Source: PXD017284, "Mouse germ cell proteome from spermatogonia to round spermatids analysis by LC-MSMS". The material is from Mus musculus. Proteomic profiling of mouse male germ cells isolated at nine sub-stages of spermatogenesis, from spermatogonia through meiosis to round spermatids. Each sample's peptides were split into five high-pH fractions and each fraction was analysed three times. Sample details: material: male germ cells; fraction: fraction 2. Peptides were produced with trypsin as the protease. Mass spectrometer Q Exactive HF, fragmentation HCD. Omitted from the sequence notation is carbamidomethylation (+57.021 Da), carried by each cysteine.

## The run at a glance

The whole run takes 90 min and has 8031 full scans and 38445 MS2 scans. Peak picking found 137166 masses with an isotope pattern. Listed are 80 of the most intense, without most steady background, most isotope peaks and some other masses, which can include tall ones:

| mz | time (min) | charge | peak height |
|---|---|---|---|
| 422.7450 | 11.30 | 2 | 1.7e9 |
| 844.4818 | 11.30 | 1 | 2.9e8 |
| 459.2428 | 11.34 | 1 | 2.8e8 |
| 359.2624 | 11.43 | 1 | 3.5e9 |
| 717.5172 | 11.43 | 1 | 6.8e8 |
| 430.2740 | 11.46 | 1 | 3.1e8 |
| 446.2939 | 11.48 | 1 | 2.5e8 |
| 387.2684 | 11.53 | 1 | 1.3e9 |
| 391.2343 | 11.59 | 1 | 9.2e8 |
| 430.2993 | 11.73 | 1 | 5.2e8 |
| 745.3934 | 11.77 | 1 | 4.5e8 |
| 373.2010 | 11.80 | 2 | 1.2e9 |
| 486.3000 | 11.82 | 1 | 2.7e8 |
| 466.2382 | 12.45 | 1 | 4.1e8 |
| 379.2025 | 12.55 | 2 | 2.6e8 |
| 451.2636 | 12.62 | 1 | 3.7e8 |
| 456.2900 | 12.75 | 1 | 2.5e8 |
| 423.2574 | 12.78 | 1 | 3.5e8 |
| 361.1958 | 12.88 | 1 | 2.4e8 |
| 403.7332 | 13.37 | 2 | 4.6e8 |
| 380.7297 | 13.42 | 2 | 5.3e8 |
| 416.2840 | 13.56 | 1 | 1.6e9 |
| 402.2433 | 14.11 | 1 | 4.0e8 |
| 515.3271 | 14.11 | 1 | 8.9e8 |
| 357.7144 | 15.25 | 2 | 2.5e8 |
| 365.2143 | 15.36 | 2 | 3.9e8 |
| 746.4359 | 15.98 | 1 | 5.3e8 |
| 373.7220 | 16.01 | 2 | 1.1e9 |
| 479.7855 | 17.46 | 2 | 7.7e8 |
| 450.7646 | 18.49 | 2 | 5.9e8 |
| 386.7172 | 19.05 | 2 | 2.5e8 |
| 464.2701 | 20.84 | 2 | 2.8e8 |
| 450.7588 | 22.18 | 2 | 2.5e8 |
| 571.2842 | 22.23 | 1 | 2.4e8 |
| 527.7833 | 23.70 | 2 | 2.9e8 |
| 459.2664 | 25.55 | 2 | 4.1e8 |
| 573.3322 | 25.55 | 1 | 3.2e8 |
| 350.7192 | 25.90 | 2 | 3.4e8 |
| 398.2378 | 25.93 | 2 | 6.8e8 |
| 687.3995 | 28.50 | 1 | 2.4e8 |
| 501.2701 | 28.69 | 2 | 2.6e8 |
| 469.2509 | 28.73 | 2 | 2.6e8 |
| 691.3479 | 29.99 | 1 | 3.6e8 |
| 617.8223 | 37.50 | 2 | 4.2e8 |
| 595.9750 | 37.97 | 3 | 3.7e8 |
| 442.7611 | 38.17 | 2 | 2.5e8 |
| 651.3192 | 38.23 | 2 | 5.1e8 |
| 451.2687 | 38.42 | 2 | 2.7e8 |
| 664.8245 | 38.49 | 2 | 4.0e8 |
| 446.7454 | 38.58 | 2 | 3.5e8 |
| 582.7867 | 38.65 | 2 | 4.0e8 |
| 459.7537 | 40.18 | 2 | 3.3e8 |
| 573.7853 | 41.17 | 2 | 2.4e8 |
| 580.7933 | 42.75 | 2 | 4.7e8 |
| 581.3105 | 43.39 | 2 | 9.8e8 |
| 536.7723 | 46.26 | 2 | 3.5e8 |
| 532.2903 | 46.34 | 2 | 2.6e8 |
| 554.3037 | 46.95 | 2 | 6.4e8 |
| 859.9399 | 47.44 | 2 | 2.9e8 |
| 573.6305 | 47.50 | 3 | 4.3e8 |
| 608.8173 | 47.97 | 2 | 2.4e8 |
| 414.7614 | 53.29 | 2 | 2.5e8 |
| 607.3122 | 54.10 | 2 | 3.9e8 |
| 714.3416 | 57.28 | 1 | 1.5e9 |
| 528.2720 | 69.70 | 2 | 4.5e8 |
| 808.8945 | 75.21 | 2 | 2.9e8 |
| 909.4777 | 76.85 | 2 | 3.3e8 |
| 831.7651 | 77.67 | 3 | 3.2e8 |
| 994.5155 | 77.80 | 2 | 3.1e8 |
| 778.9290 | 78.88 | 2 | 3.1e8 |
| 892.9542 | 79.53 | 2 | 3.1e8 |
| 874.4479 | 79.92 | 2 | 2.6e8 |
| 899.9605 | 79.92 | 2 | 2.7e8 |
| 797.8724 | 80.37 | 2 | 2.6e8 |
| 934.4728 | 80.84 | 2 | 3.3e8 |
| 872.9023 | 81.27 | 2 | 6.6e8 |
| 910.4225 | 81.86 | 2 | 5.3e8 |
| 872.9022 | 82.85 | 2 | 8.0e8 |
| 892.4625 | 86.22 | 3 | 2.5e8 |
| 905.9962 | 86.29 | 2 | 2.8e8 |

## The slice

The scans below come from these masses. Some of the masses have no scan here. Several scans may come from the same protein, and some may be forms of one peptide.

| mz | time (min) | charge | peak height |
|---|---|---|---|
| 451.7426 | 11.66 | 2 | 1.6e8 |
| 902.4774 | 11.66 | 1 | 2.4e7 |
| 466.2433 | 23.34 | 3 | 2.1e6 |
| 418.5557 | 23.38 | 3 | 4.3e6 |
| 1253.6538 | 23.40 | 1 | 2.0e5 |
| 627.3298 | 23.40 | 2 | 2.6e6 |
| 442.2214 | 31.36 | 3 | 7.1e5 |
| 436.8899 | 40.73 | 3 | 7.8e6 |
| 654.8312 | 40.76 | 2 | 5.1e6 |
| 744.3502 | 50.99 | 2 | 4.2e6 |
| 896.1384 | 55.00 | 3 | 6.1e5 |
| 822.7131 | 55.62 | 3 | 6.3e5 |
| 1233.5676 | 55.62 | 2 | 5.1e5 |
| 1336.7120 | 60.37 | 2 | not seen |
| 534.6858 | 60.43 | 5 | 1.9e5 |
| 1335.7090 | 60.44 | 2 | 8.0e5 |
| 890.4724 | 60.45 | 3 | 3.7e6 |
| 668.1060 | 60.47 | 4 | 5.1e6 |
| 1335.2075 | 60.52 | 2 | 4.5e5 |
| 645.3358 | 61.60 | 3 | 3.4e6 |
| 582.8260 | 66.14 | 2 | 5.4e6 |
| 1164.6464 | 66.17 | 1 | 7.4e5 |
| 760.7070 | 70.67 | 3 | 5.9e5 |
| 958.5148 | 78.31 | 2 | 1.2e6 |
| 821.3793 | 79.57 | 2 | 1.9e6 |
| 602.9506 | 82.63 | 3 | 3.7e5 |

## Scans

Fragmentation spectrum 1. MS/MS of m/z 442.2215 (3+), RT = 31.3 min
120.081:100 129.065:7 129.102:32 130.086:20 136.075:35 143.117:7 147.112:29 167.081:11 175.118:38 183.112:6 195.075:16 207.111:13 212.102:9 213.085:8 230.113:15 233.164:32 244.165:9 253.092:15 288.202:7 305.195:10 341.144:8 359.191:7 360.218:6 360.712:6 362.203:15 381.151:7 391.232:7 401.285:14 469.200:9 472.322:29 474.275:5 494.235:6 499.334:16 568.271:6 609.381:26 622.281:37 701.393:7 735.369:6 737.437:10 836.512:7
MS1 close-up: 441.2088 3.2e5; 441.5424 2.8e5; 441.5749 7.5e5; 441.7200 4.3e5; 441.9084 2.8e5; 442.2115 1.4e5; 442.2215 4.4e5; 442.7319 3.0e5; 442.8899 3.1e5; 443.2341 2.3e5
Candidates, best first:
1. AYEM(ox)LSDPVKR (0.90)
Source protein: DnaJ homolog subfamily C member 2 (Dnajc2, P54103)
Ions assigned: 175.12 y1; 136.08 immonium Y; 499.33 y4; 207.11 a2; 701.39 y6
Further peaks fit a co-eluting peptide: QETQVQHALLR [z=3] - 288.20 y2; 401.29 y3; 472.32 y4; 609.38 y5; 737.44 y6; 836.51 y7

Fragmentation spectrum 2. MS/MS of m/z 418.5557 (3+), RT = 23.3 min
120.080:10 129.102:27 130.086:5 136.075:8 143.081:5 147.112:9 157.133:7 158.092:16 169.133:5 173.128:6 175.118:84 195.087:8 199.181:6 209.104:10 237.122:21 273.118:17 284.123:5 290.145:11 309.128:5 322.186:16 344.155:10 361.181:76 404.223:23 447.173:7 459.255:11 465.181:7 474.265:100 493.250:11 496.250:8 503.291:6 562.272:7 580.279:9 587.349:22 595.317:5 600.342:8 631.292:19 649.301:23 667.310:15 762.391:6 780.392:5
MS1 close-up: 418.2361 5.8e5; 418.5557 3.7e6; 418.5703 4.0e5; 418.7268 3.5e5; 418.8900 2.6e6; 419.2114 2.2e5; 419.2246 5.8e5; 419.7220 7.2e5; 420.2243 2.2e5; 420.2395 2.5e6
Candidates, best first:
1. IAHGNSSIIADR (0.99)
Source protein: C-1-tetrahydrofolate synthase, cytoplasmic (Mthfd1, Q922D8)
Ions assigned: 474.27 y4; 175.12 y1; 361.18 y3; 649.30 b7-H2O; 587.35 y5; 273.12 y2-NH3; 158.09 y1-NH3; 322.19 b3; 667.31 b7; 493.25 b5; 290.15 y2; 209.10 internal-AH; 344.16 y3-NH3; 580.28 b6; 195.09 internal-HG; 562.27 b6-H2O; 157.13 a2; 762.39 b8-H2O; 780.39 b8; 309.13 internal-HGN

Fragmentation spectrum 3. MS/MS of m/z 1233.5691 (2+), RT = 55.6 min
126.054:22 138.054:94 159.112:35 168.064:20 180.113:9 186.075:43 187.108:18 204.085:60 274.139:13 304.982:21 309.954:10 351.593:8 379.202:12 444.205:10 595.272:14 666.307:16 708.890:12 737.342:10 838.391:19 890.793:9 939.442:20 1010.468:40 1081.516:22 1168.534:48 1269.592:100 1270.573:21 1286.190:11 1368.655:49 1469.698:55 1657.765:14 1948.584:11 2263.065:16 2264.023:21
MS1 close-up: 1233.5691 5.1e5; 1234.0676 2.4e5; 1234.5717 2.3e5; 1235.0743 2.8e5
Candidates, best first:
1. SVSSTSGSTTVTSAATTAATDMTK + O-linked sugar of composition HexNAc1 (+203.079 Da) (site open) (0.90)
Source protein: Phosphatase and actin regulator 4 (Phactr4, Q501J7)
Ions assigned: 1269.59 y13; 138.05 HexNAc fragment oxonium; 204.09 HexNAc oxonium; 1469.70 y15; 1368.66 y14; 1168.53 y12; 186.08 HexNAc-H2O oxonium; 1010.47 y10; 159.11 a2; 1081.52 y11; 939.44 y9; 168.06 HexNAc-2H2O oxonium; 838.39 y8; 187.11 b2; 666.31 y6; 2263.07 Y0; 1657.77 y17; 595.27 y5; 274.14 b3; 379.20 y3; 737.34 y7; 444.21 b5-H2O

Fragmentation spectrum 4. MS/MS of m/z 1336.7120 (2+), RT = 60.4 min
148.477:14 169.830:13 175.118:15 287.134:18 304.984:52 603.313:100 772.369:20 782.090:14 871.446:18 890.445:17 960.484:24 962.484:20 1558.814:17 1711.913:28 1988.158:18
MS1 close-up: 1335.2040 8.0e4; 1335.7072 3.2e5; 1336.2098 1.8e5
Candidates, best first:
1. TANLDKEVNKGDILVVATGQPEMVK via the M+3 peak (0.60)
Source protein: C-1-tetrahydrofolate synthase, cytoplasmic (Mthfd1, Q922D8), if the peptide is right
Ions assigned: 603.31 y5; 960.48 y9; 871.45 b8; 287.13 b3

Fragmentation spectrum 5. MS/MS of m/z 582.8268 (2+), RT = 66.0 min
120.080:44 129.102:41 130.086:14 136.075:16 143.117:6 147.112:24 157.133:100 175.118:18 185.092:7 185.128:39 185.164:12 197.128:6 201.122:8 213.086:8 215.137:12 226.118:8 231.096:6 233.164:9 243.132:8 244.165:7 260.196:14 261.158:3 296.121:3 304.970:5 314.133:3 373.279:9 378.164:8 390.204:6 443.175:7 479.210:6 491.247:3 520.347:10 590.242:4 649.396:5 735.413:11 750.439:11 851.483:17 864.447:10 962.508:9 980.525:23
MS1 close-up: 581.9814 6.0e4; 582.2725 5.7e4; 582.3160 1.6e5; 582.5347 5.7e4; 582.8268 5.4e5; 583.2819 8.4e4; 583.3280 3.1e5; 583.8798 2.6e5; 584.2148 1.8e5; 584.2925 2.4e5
Candidates, best first:
1. ALETTEFLLK (0.99)
Source protein: FIGNL1-interacting regulator of recombination and mitosis (Firrm, Q3TQQ9)
Ions assigned: 157.13 a2; 120.08 immonium F; 129.10 y1-H2O; 185.13 b2; 147.11 y1; 980.53 y8; 851.48 y7; 260.20 y2; 130.09 y1-NH3; 215.14 internal-LE-CO; 750.44 y6; 520.35 y4; 373.28 y3; 233.16 internal-FL-CO; 962.51 y8-H2O; 378.16 internal-TEF; 243.13 internal-LE; 213.09 internal-ET-H2O; 479.21 internal-TTEF; 231.10 internal-ET; 390.20 internal-EFL; 261.16 internal-FL; 491.25 internal-TEFL

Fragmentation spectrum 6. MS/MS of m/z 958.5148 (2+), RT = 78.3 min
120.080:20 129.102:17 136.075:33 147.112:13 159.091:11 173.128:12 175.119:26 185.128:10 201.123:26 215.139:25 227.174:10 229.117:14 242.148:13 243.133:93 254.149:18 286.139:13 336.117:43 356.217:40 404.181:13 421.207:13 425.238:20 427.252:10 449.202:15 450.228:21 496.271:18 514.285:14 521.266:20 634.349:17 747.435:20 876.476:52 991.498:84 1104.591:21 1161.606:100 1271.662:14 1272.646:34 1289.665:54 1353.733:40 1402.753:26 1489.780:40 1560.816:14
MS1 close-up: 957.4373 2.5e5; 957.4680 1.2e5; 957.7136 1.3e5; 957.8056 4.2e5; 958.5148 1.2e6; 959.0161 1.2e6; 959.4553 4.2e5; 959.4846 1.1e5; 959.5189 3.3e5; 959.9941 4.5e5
Candidates, best first:
1. LELASLQGLN(deam)EILASSTR (0.99)
Source protein: DnaJ homolog subfamily C member 2 (Dnajc2, P54103)
Ions assigned: 1161.61 y11; 243.13 b2; 991.50 y9; 1289.67 y12; 876.48 y8; 356.22 b3; 1489.78 y14; 1272.65 y12-NH3; 175.12 y1; 1402.75 y13; 201.12 internal-SL; 215.14 a2; 450.23 y4; 1104.59 y10; 747.44 y7; 521.27 y5; 496.27 b5-H2O; 634.35 y6; 514.29 b5; 1560.82 y15; 1271.66 y12-H2O; 229.12 internal-LN(deam); 242.15 internal-LQ; 286.14 internal-GLN(deam); 173.13 internal-SL-CO; 427.25 b4; 227.17 internal-IL; 185.13 internal-LA

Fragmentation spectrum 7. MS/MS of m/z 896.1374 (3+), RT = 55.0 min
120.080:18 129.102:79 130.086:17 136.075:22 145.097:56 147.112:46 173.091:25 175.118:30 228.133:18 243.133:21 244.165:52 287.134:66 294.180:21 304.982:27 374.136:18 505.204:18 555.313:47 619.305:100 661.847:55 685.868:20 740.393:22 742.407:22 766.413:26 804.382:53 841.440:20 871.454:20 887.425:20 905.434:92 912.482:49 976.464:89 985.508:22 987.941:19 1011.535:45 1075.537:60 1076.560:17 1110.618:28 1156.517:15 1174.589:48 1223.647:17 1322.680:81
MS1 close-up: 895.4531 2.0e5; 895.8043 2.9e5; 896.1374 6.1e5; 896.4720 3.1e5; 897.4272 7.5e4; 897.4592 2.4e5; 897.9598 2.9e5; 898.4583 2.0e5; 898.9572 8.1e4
Candidates, best first:
1. TANLDKEVNKGDILVVATGQPEM(ox)VK via the M+1 peak (0.85)
Source protein: C-1-tetrahydrofolate synthase, cytoplasmic (Mthfd1, Q922D8)
Ions assigned: 619.31 y5; 905.43 y8; 976.46 y9; 129.10 y1-H2O; 287.13 b3; 1075.54 y10; 145.10 a2; 804.38 y7; 1174.59 y11; 555.31 y5-CH4SO; 147.11 y1; 1011.54 y10-CH4SO; 173.09 b2; 740.39 y7-CH4SO; 985.51 b9; 841.44 y8-CH4SO; 887.43 y8-H2O; 871.45 b8; 374.14 internal-PEM(ox); 228.13 internal-NL; 130.09 y1-NH3

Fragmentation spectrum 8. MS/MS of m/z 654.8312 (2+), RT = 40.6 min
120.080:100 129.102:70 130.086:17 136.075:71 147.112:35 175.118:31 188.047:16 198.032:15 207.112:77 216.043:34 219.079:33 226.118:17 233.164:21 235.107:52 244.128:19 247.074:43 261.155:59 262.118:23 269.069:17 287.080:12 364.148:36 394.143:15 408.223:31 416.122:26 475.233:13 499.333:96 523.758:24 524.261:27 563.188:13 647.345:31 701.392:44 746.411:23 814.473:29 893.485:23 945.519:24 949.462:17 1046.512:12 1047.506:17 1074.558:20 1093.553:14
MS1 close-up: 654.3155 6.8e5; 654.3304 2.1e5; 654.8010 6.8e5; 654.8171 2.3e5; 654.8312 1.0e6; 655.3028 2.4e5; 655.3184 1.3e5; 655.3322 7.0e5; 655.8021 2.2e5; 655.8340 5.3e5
Compared with scan 1, this peptide measures about 15.99 Da lighter. Recurring here: that scan's y1, y4 and y6.
Candidates, best first:
1. AYEMLSDPVKR (0.99)
Source protein: DnaJ homolog subfamily C member 2 (Dnajc2, P54103)
Ions assigned: 499.33 y4; 207.11 a2; 136.08 immonium Y; 235.11 b2; 701.39 y6; 364.15 b3; 175.12 y1; 814.47 y7; 945.52 y8; 1074.56 y9

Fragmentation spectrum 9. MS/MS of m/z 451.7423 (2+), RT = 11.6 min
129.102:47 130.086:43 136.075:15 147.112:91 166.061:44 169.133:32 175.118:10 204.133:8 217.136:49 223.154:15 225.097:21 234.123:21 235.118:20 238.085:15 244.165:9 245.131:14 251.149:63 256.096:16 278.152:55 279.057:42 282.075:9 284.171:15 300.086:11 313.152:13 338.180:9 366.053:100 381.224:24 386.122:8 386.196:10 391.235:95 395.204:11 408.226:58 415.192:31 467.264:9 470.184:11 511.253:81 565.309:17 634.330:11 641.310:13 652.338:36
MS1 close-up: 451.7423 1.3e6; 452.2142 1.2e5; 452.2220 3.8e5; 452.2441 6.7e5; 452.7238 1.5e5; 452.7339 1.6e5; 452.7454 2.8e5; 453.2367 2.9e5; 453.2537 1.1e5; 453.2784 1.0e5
Candidates, best first:
1. IHSPSPHK (0.99)
Source protein: Phagosome assembly factor 1 (Phaf1, Q922R1)
Ions assigned: 147.11 y1; 251.15 b2; 129.10 y1-H2O; 130.09 y1-NH3; 652.34 y6; 381.22 y3; 565.31 y5; 223.15 a2; 284.17 y2; 634.33 y6-H2O; 395.20 y7^2; 386.20 y7-H2O^2; 338.18 b3

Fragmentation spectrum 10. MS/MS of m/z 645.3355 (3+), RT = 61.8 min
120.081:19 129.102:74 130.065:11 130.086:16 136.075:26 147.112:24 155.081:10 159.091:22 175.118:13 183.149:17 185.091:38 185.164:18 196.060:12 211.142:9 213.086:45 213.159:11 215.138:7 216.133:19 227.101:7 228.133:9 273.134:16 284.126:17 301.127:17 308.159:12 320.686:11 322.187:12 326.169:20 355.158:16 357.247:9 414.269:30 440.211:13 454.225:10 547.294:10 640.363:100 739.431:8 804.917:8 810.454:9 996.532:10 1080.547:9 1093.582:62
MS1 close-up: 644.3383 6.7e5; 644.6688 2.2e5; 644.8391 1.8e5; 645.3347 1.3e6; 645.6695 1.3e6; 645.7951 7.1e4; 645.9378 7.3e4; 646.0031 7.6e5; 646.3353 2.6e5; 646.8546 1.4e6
Candidates, best first:
1. DPLNWSKPGEAVPEGPLK (0.99)
Source protein: Elongator complex protein 5 (Elp5, Q99L85)
Ions assigned: 640.36 y6; 129.10 y1-H2O; 1093.58 y11; 213.09 b2; 185.09 a2; 414.27 y4; 147.11 y1; 159.09 immonium W; 326.17 b3; 216.13 internal-SK; 183.15 internal-PL-CO; 301.13 internal-NW; 355.16 internal-PGEA; 130.09 y1-NH3; 273.13 internal-NW-CO; 440.21 b4; 308.16 b3-H2O; 320.69 y6^2; 155.08 internal-PG; 454.23 internal-PGEAV; 547.29 y11^2; 996.53 y10; 357.25 y3; 228.13 internal-LN; 211.14 internal-PL; 739.43 y7; 804.92 y15^2; 227.10 internal-PE

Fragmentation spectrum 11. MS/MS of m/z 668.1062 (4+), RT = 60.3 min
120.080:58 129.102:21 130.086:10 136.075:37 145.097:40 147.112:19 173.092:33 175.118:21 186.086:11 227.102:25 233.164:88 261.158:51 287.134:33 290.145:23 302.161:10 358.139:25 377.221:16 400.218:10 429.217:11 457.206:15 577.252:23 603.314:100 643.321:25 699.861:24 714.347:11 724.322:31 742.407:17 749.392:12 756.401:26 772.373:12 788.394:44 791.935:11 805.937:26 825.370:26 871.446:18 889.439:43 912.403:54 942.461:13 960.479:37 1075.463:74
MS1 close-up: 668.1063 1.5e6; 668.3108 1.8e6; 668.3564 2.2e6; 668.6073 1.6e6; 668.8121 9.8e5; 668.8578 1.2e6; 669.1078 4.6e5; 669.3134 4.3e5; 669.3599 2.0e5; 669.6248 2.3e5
Candidates, best first:
1. TANLDKEVNKGDILVVATGQPEMVK (0.99)
Source protein: C-1-tetrahydrofolate synthase, cytoplasmic (Mthfd1, Q922D8)
Ions assigned: 603.31 y5; 788.39 y7; 889.44 y8; 145.10 a2; 960.48 y9; 173.09 b2; 287.13 b3; 805.94 b15^2; 756.40 b14^2; 227.10 internal-PE; 643.32 b12^2; 358.14 internal-PEM; 699.86 b13^2; 129.10 y1-H2O; 147.11 y1; 871.45 b8; 377.22 y3; 942.46 y9-H2O; 772.37 b7; 714.35 y6-NH3; 186.09 internal-AN; 429.22 b12^3; 130.09 y1-NH3; 400.22 b4; 302.16 y5^2
Further peaks fit a co-eluting peptide: LFYSTFATDDR [z=2] - 175.12 y1; 261.16 b2; 290.15 y2; 577.25 y5; 724.32 y6; 825.37 y7; 912.40 y8; 1075.46 y9

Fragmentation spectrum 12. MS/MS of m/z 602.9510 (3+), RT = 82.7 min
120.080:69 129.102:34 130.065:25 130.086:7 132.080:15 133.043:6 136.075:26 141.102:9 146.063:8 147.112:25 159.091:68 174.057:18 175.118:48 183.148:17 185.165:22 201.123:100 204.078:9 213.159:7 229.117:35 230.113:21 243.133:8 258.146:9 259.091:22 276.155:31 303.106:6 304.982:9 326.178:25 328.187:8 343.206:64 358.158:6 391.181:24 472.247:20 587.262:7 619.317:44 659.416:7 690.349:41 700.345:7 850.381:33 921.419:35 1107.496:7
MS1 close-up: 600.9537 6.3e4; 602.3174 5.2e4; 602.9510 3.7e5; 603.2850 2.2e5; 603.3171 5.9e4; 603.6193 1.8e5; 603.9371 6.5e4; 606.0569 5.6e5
Candidates, best first:
1. DLETQLWACAFEPAR (0.99)
Source protein: Leucine-rich repeat and WD repeat-containing protein 1 (LRWD1, Q8BUI3)
Ions assigned: 201.12 a2; 120.08 immonium F; 159.09 immonium W; 343.21 y3; 175.12 y1; 619.32 y5; 690.35 y6; 921.42 y8; 229.12 b2; 850.38 y7; 326.18 y3-NH3; 230.11 internal-TQ; 472.25 y4; 243.13 internal-LE; 587.26 b5; 1107.50 y9; 700.35 b6; 358.16 b3; 133.04 immonium C(cam)

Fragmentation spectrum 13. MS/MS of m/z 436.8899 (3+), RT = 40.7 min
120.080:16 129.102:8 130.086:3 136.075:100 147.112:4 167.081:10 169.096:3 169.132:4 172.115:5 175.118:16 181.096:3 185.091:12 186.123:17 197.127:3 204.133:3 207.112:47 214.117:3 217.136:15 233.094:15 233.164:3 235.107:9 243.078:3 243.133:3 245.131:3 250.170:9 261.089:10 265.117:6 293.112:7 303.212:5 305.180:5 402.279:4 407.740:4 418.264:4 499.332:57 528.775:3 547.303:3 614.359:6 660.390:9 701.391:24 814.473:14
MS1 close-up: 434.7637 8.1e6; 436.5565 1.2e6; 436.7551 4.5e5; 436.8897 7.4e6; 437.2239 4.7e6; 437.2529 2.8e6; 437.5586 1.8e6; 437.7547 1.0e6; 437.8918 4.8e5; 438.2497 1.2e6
The same neutral mass as scan 8, at another charge and at about the same time. The peaks in common include scan 8's b2, y1, y4, y6 and y7.
Candidates, best first:
1. AYEMLSDPVKR (0.99)
Source protein: DnaJ homolog subfamily C member 2 (Dnajc2, P54103)
Ions assigned: 136.08 immonium Y; 499.33 y4; 207.11 a2; 701.39 y6; 175.12 y1; 217.14 internal-ML-CO; 233.09 internal-EM-CO; 814.47 y7; 261.09 internal-EM; 250.17 y4^2; 235.11 b2; 293.11 internal-YE; 265.12 internal-YE-CO; 614.36 y5; 303.21 y2; 169.13 internal-PV-CO; 402.28 y3; 407.74 y7^2; 245.13 internal-ML; 197.13 internal-PV; 528.78 y9-H2O^2; 243.08 internal-EM-H2O
Further peaks fit a co-eluting peptide: NVLELTGK [z=2] - 147.11 y1; 204.13 y2; 214.12 b2; 305.18 y3; 418.26 y4; 547.30 y5; 660.39 y6

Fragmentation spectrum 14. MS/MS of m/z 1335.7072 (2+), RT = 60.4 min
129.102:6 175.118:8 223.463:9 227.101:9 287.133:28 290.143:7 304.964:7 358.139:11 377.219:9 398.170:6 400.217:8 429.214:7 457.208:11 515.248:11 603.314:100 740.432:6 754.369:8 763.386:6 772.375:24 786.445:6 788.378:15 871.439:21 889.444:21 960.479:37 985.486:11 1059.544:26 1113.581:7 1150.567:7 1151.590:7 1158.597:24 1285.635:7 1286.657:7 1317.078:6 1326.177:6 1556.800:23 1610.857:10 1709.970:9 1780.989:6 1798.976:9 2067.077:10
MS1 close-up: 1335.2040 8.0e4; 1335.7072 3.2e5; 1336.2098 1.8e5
Candidates, best first:
1. TANLDKEVNKGDILVVATGQPEMVK via the M+1 peak (0.99)
Source protein: C-1-tetrahydrofolate synthase, cytoplasmic (Mthfd1, Q922D8)
Ions assigned: 603.31 y5; 960.48 y9; 287.13 b3; 1059.54 y10; 772.38 b7; 1158.60 y11; 1556.80 y15; 871.44 b8; 889.44 y8; 788.38 y7; 985.49 b9; 358.14 internal-PEM; 515.25 b5; 457.21 internal-PEMV; 2067.08 b20; 1610.86 b15; 1709.97 b16; 1798.98 y17; 377.22 y3; 227.10 internal-PE; 754.37 b7-H2O; 400.22 b4; 1113.58 b10; 1285.64 b12; 1780.99 b17; 129.10 y1-H2O; 1326.18 parent-H2O^2

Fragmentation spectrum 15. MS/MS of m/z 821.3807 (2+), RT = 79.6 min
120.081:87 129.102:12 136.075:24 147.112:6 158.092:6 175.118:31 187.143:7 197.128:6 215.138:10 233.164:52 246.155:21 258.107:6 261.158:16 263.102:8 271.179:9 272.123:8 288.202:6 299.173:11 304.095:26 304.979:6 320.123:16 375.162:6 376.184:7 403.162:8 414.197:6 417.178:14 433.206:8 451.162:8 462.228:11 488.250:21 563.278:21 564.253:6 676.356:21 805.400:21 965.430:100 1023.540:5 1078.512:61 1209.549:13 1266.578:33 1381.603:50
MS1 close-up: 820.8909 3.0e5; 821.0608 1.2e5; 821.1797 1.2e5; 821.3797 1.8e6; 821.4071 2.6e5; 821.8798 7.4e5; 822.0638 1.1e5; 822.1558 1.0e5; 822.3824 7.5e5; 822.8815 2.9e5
Candidates, best first:
1. LFDGMICELTSEAR (0.99)
Source protein: FIGNL1-interacting regulator of recombination and mitosis (Firrm, Q3TQQ9)
Ions assigned: 965.43 y8; 120.08 immonium F; 1078.51 y9; 233.16 a2; 1381.60 y12; 1266.58 y11; 175.12 y1; 304.10 internal-DGM; 563.28 y5; 805.40 y7; 676.36 y6; 246.16 y2; 261.16 b2; 320.12 internal-FDG; 417.18 internal-DGMI; 1209.55 y10; 462.23 y4; 215.14 internal-LT; 433.21 b4; 403.16 internal-ICE; 451.16 internal-FDGM; 263.10 internal-FD; 187.14 internal-LT-CO; 376.18 b3; 197.13 internal-LT-H2O; 564.25 b5; 158.09 y1-NH3

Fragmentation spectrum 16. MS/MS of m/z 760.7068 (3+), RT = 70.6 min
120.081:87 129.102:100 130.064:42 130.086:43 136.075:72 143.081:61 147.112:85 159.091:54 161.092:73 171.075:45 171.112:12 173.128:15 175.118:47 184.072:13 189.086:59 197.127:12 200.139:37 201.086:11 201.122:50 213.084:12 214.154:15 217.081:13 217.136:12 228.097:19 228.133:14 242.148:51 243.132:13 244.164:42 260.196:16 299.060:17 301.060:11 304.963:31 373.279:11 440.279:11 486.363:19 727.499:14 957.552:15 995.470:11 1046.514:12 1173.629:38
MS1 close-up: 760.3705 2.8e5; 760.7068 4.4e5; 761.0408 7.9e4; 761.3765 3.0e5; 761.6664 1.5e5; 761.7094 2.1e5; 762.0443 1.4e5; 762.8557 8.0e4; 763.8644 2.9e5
Candidates, best first:
1. STGGSGSGSKNWSEDDLQLLIK via the M+1 peak (0.90)
Source protein: DnaJ homolog subfamily C member 2 (Dnajc2, P54103)
Ions assigned: 129.10 y1-H2O; 147.11 y1; 161.09 a2; 189.09 b2; 159.09 immonium W; 171.08 b2-H2O; 130.09 y1-NH3; 1173.63 y10; 228.10 b3-H2O; 486.36 y4; 260.20 y2; 957.55 y8; 727.50 y6; 373.28 y3

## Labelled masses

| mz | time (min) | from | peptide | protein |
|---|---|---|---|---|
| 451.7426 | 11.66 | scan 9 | IHSPSPHK | Phaf1 |
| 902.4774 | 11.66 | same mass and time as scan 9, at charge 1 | IHSPSPHK | Phaf1 |
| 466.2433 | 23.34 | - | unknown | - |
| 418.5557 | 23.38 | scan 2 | IAHGNSSIIADR | Mthfd1 |
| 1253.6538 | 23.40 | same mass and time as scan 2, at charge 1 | IAHGNSSIIADR | Mthfd1 |
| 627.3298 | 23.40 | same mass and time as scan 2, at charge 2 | IAHGNSSIIADR | Mthfd1 |
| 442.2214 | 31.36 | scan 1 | AYEM(ox)LSDPVKR | Dnajc2 |
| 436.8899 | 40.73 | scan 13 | AYEMLSDPVKR | Dnajc2 |
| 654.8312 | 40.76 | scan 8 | AYEMLSDPVKR | Dnajc2 |
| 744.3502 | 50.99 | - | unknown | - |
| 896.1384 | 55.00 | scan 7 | TANLDKEVNKGDILVVATGQPEM(ox)VK via the M+1 peak | Mthfd1 |
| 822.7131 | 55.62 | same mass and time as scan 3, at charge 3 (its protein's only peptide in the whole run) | SVSSTSGSTTVTSAATTAATDMTK plus O-linked sugar of composition HexNAc1 (+203.079 Da), site not determined | Phactr4 (rests on one peptide) |
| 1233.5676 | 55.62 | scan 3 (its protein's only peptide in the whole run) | SVSSTSGSTTVTSAATTAATDMTK, carrying O-linked sugar of composition HexNAc1 (+203.079 Da) at an undetermined site | Phactr4 (rests on one peptide) |
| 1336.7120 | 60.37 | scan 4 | TANLDKEVNKGDILVVATGQPEMVK via the M+3 peak (uncertain) | Mthfd1, if the peptide is right |
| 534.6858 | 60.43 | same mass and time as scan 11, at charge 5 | TANLDKEVNKGDILVVATGQPEMVK | Mthfd1 |
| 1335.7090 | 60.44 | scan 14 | TANLDKEVNKGDILVVATGQPEMVK via the M+1 peak | Mthfd1 |
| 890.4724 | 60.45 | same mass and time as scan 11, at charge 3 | TANLDKEVNKGDILVVATGQPEMVK | Mthfd1 |
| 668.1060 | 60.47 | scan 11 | TANLDKEVNKGDILVVATGQPEMVK | Mthfd1 |
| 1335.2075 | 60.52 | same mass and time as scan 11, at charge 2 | TANLDKEVNKGDILVVATGQPEMVK | Mthfd1 |
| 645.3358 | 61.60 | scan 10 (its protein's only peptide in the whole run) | DPLNWSKPGEAVPEGPLK | Elp5 (rests on one peptide) |
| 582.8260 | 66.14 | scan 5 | ALETTEFLLK | Firrm |
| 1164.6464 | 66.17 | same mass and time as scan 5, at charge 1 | ALETTEFLLK | Firrm |
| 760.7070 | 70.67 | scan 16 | STGGSGSGSKNWSEDDLQLLIK via the M+1 peak | Dnajc2 |
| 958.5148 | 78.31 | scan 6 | LELASLQGLN(deam)EILASSTR | Dnajc2 |
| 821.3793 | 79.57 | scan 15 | LFDGMICELTSEAR | Firrm |
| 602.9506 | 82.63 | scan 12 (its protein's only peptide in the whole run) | DLETQLWACAFEPAR | LRWD1 (rests on one peptide) |

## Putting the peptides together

- Scans 1, 6, 8, 13 and 16: 3 peptides of DnaJ homolog subfamily C member 2 (Dnajc2, P54103). These scans cover residues 144-154, 387-404 and 443-464 of its 621 residues.
- Scans 2, 7, 11 and 14: 2 peptides of C-1-tetrahydrofolate synthase, cytoplasmic (Mthfd1, Q922D8). These scans cover residues 199-223 and 642-653 of its 935 residues. Scan 4 may belong here too.
- Scans 5 and 15: 2 peptides of FIGNL1-interacting regulator of recombination and mitosis (Firrm, Q3TQQ9). These scans cover residues 84-97 and 865-874 of its 903 residues.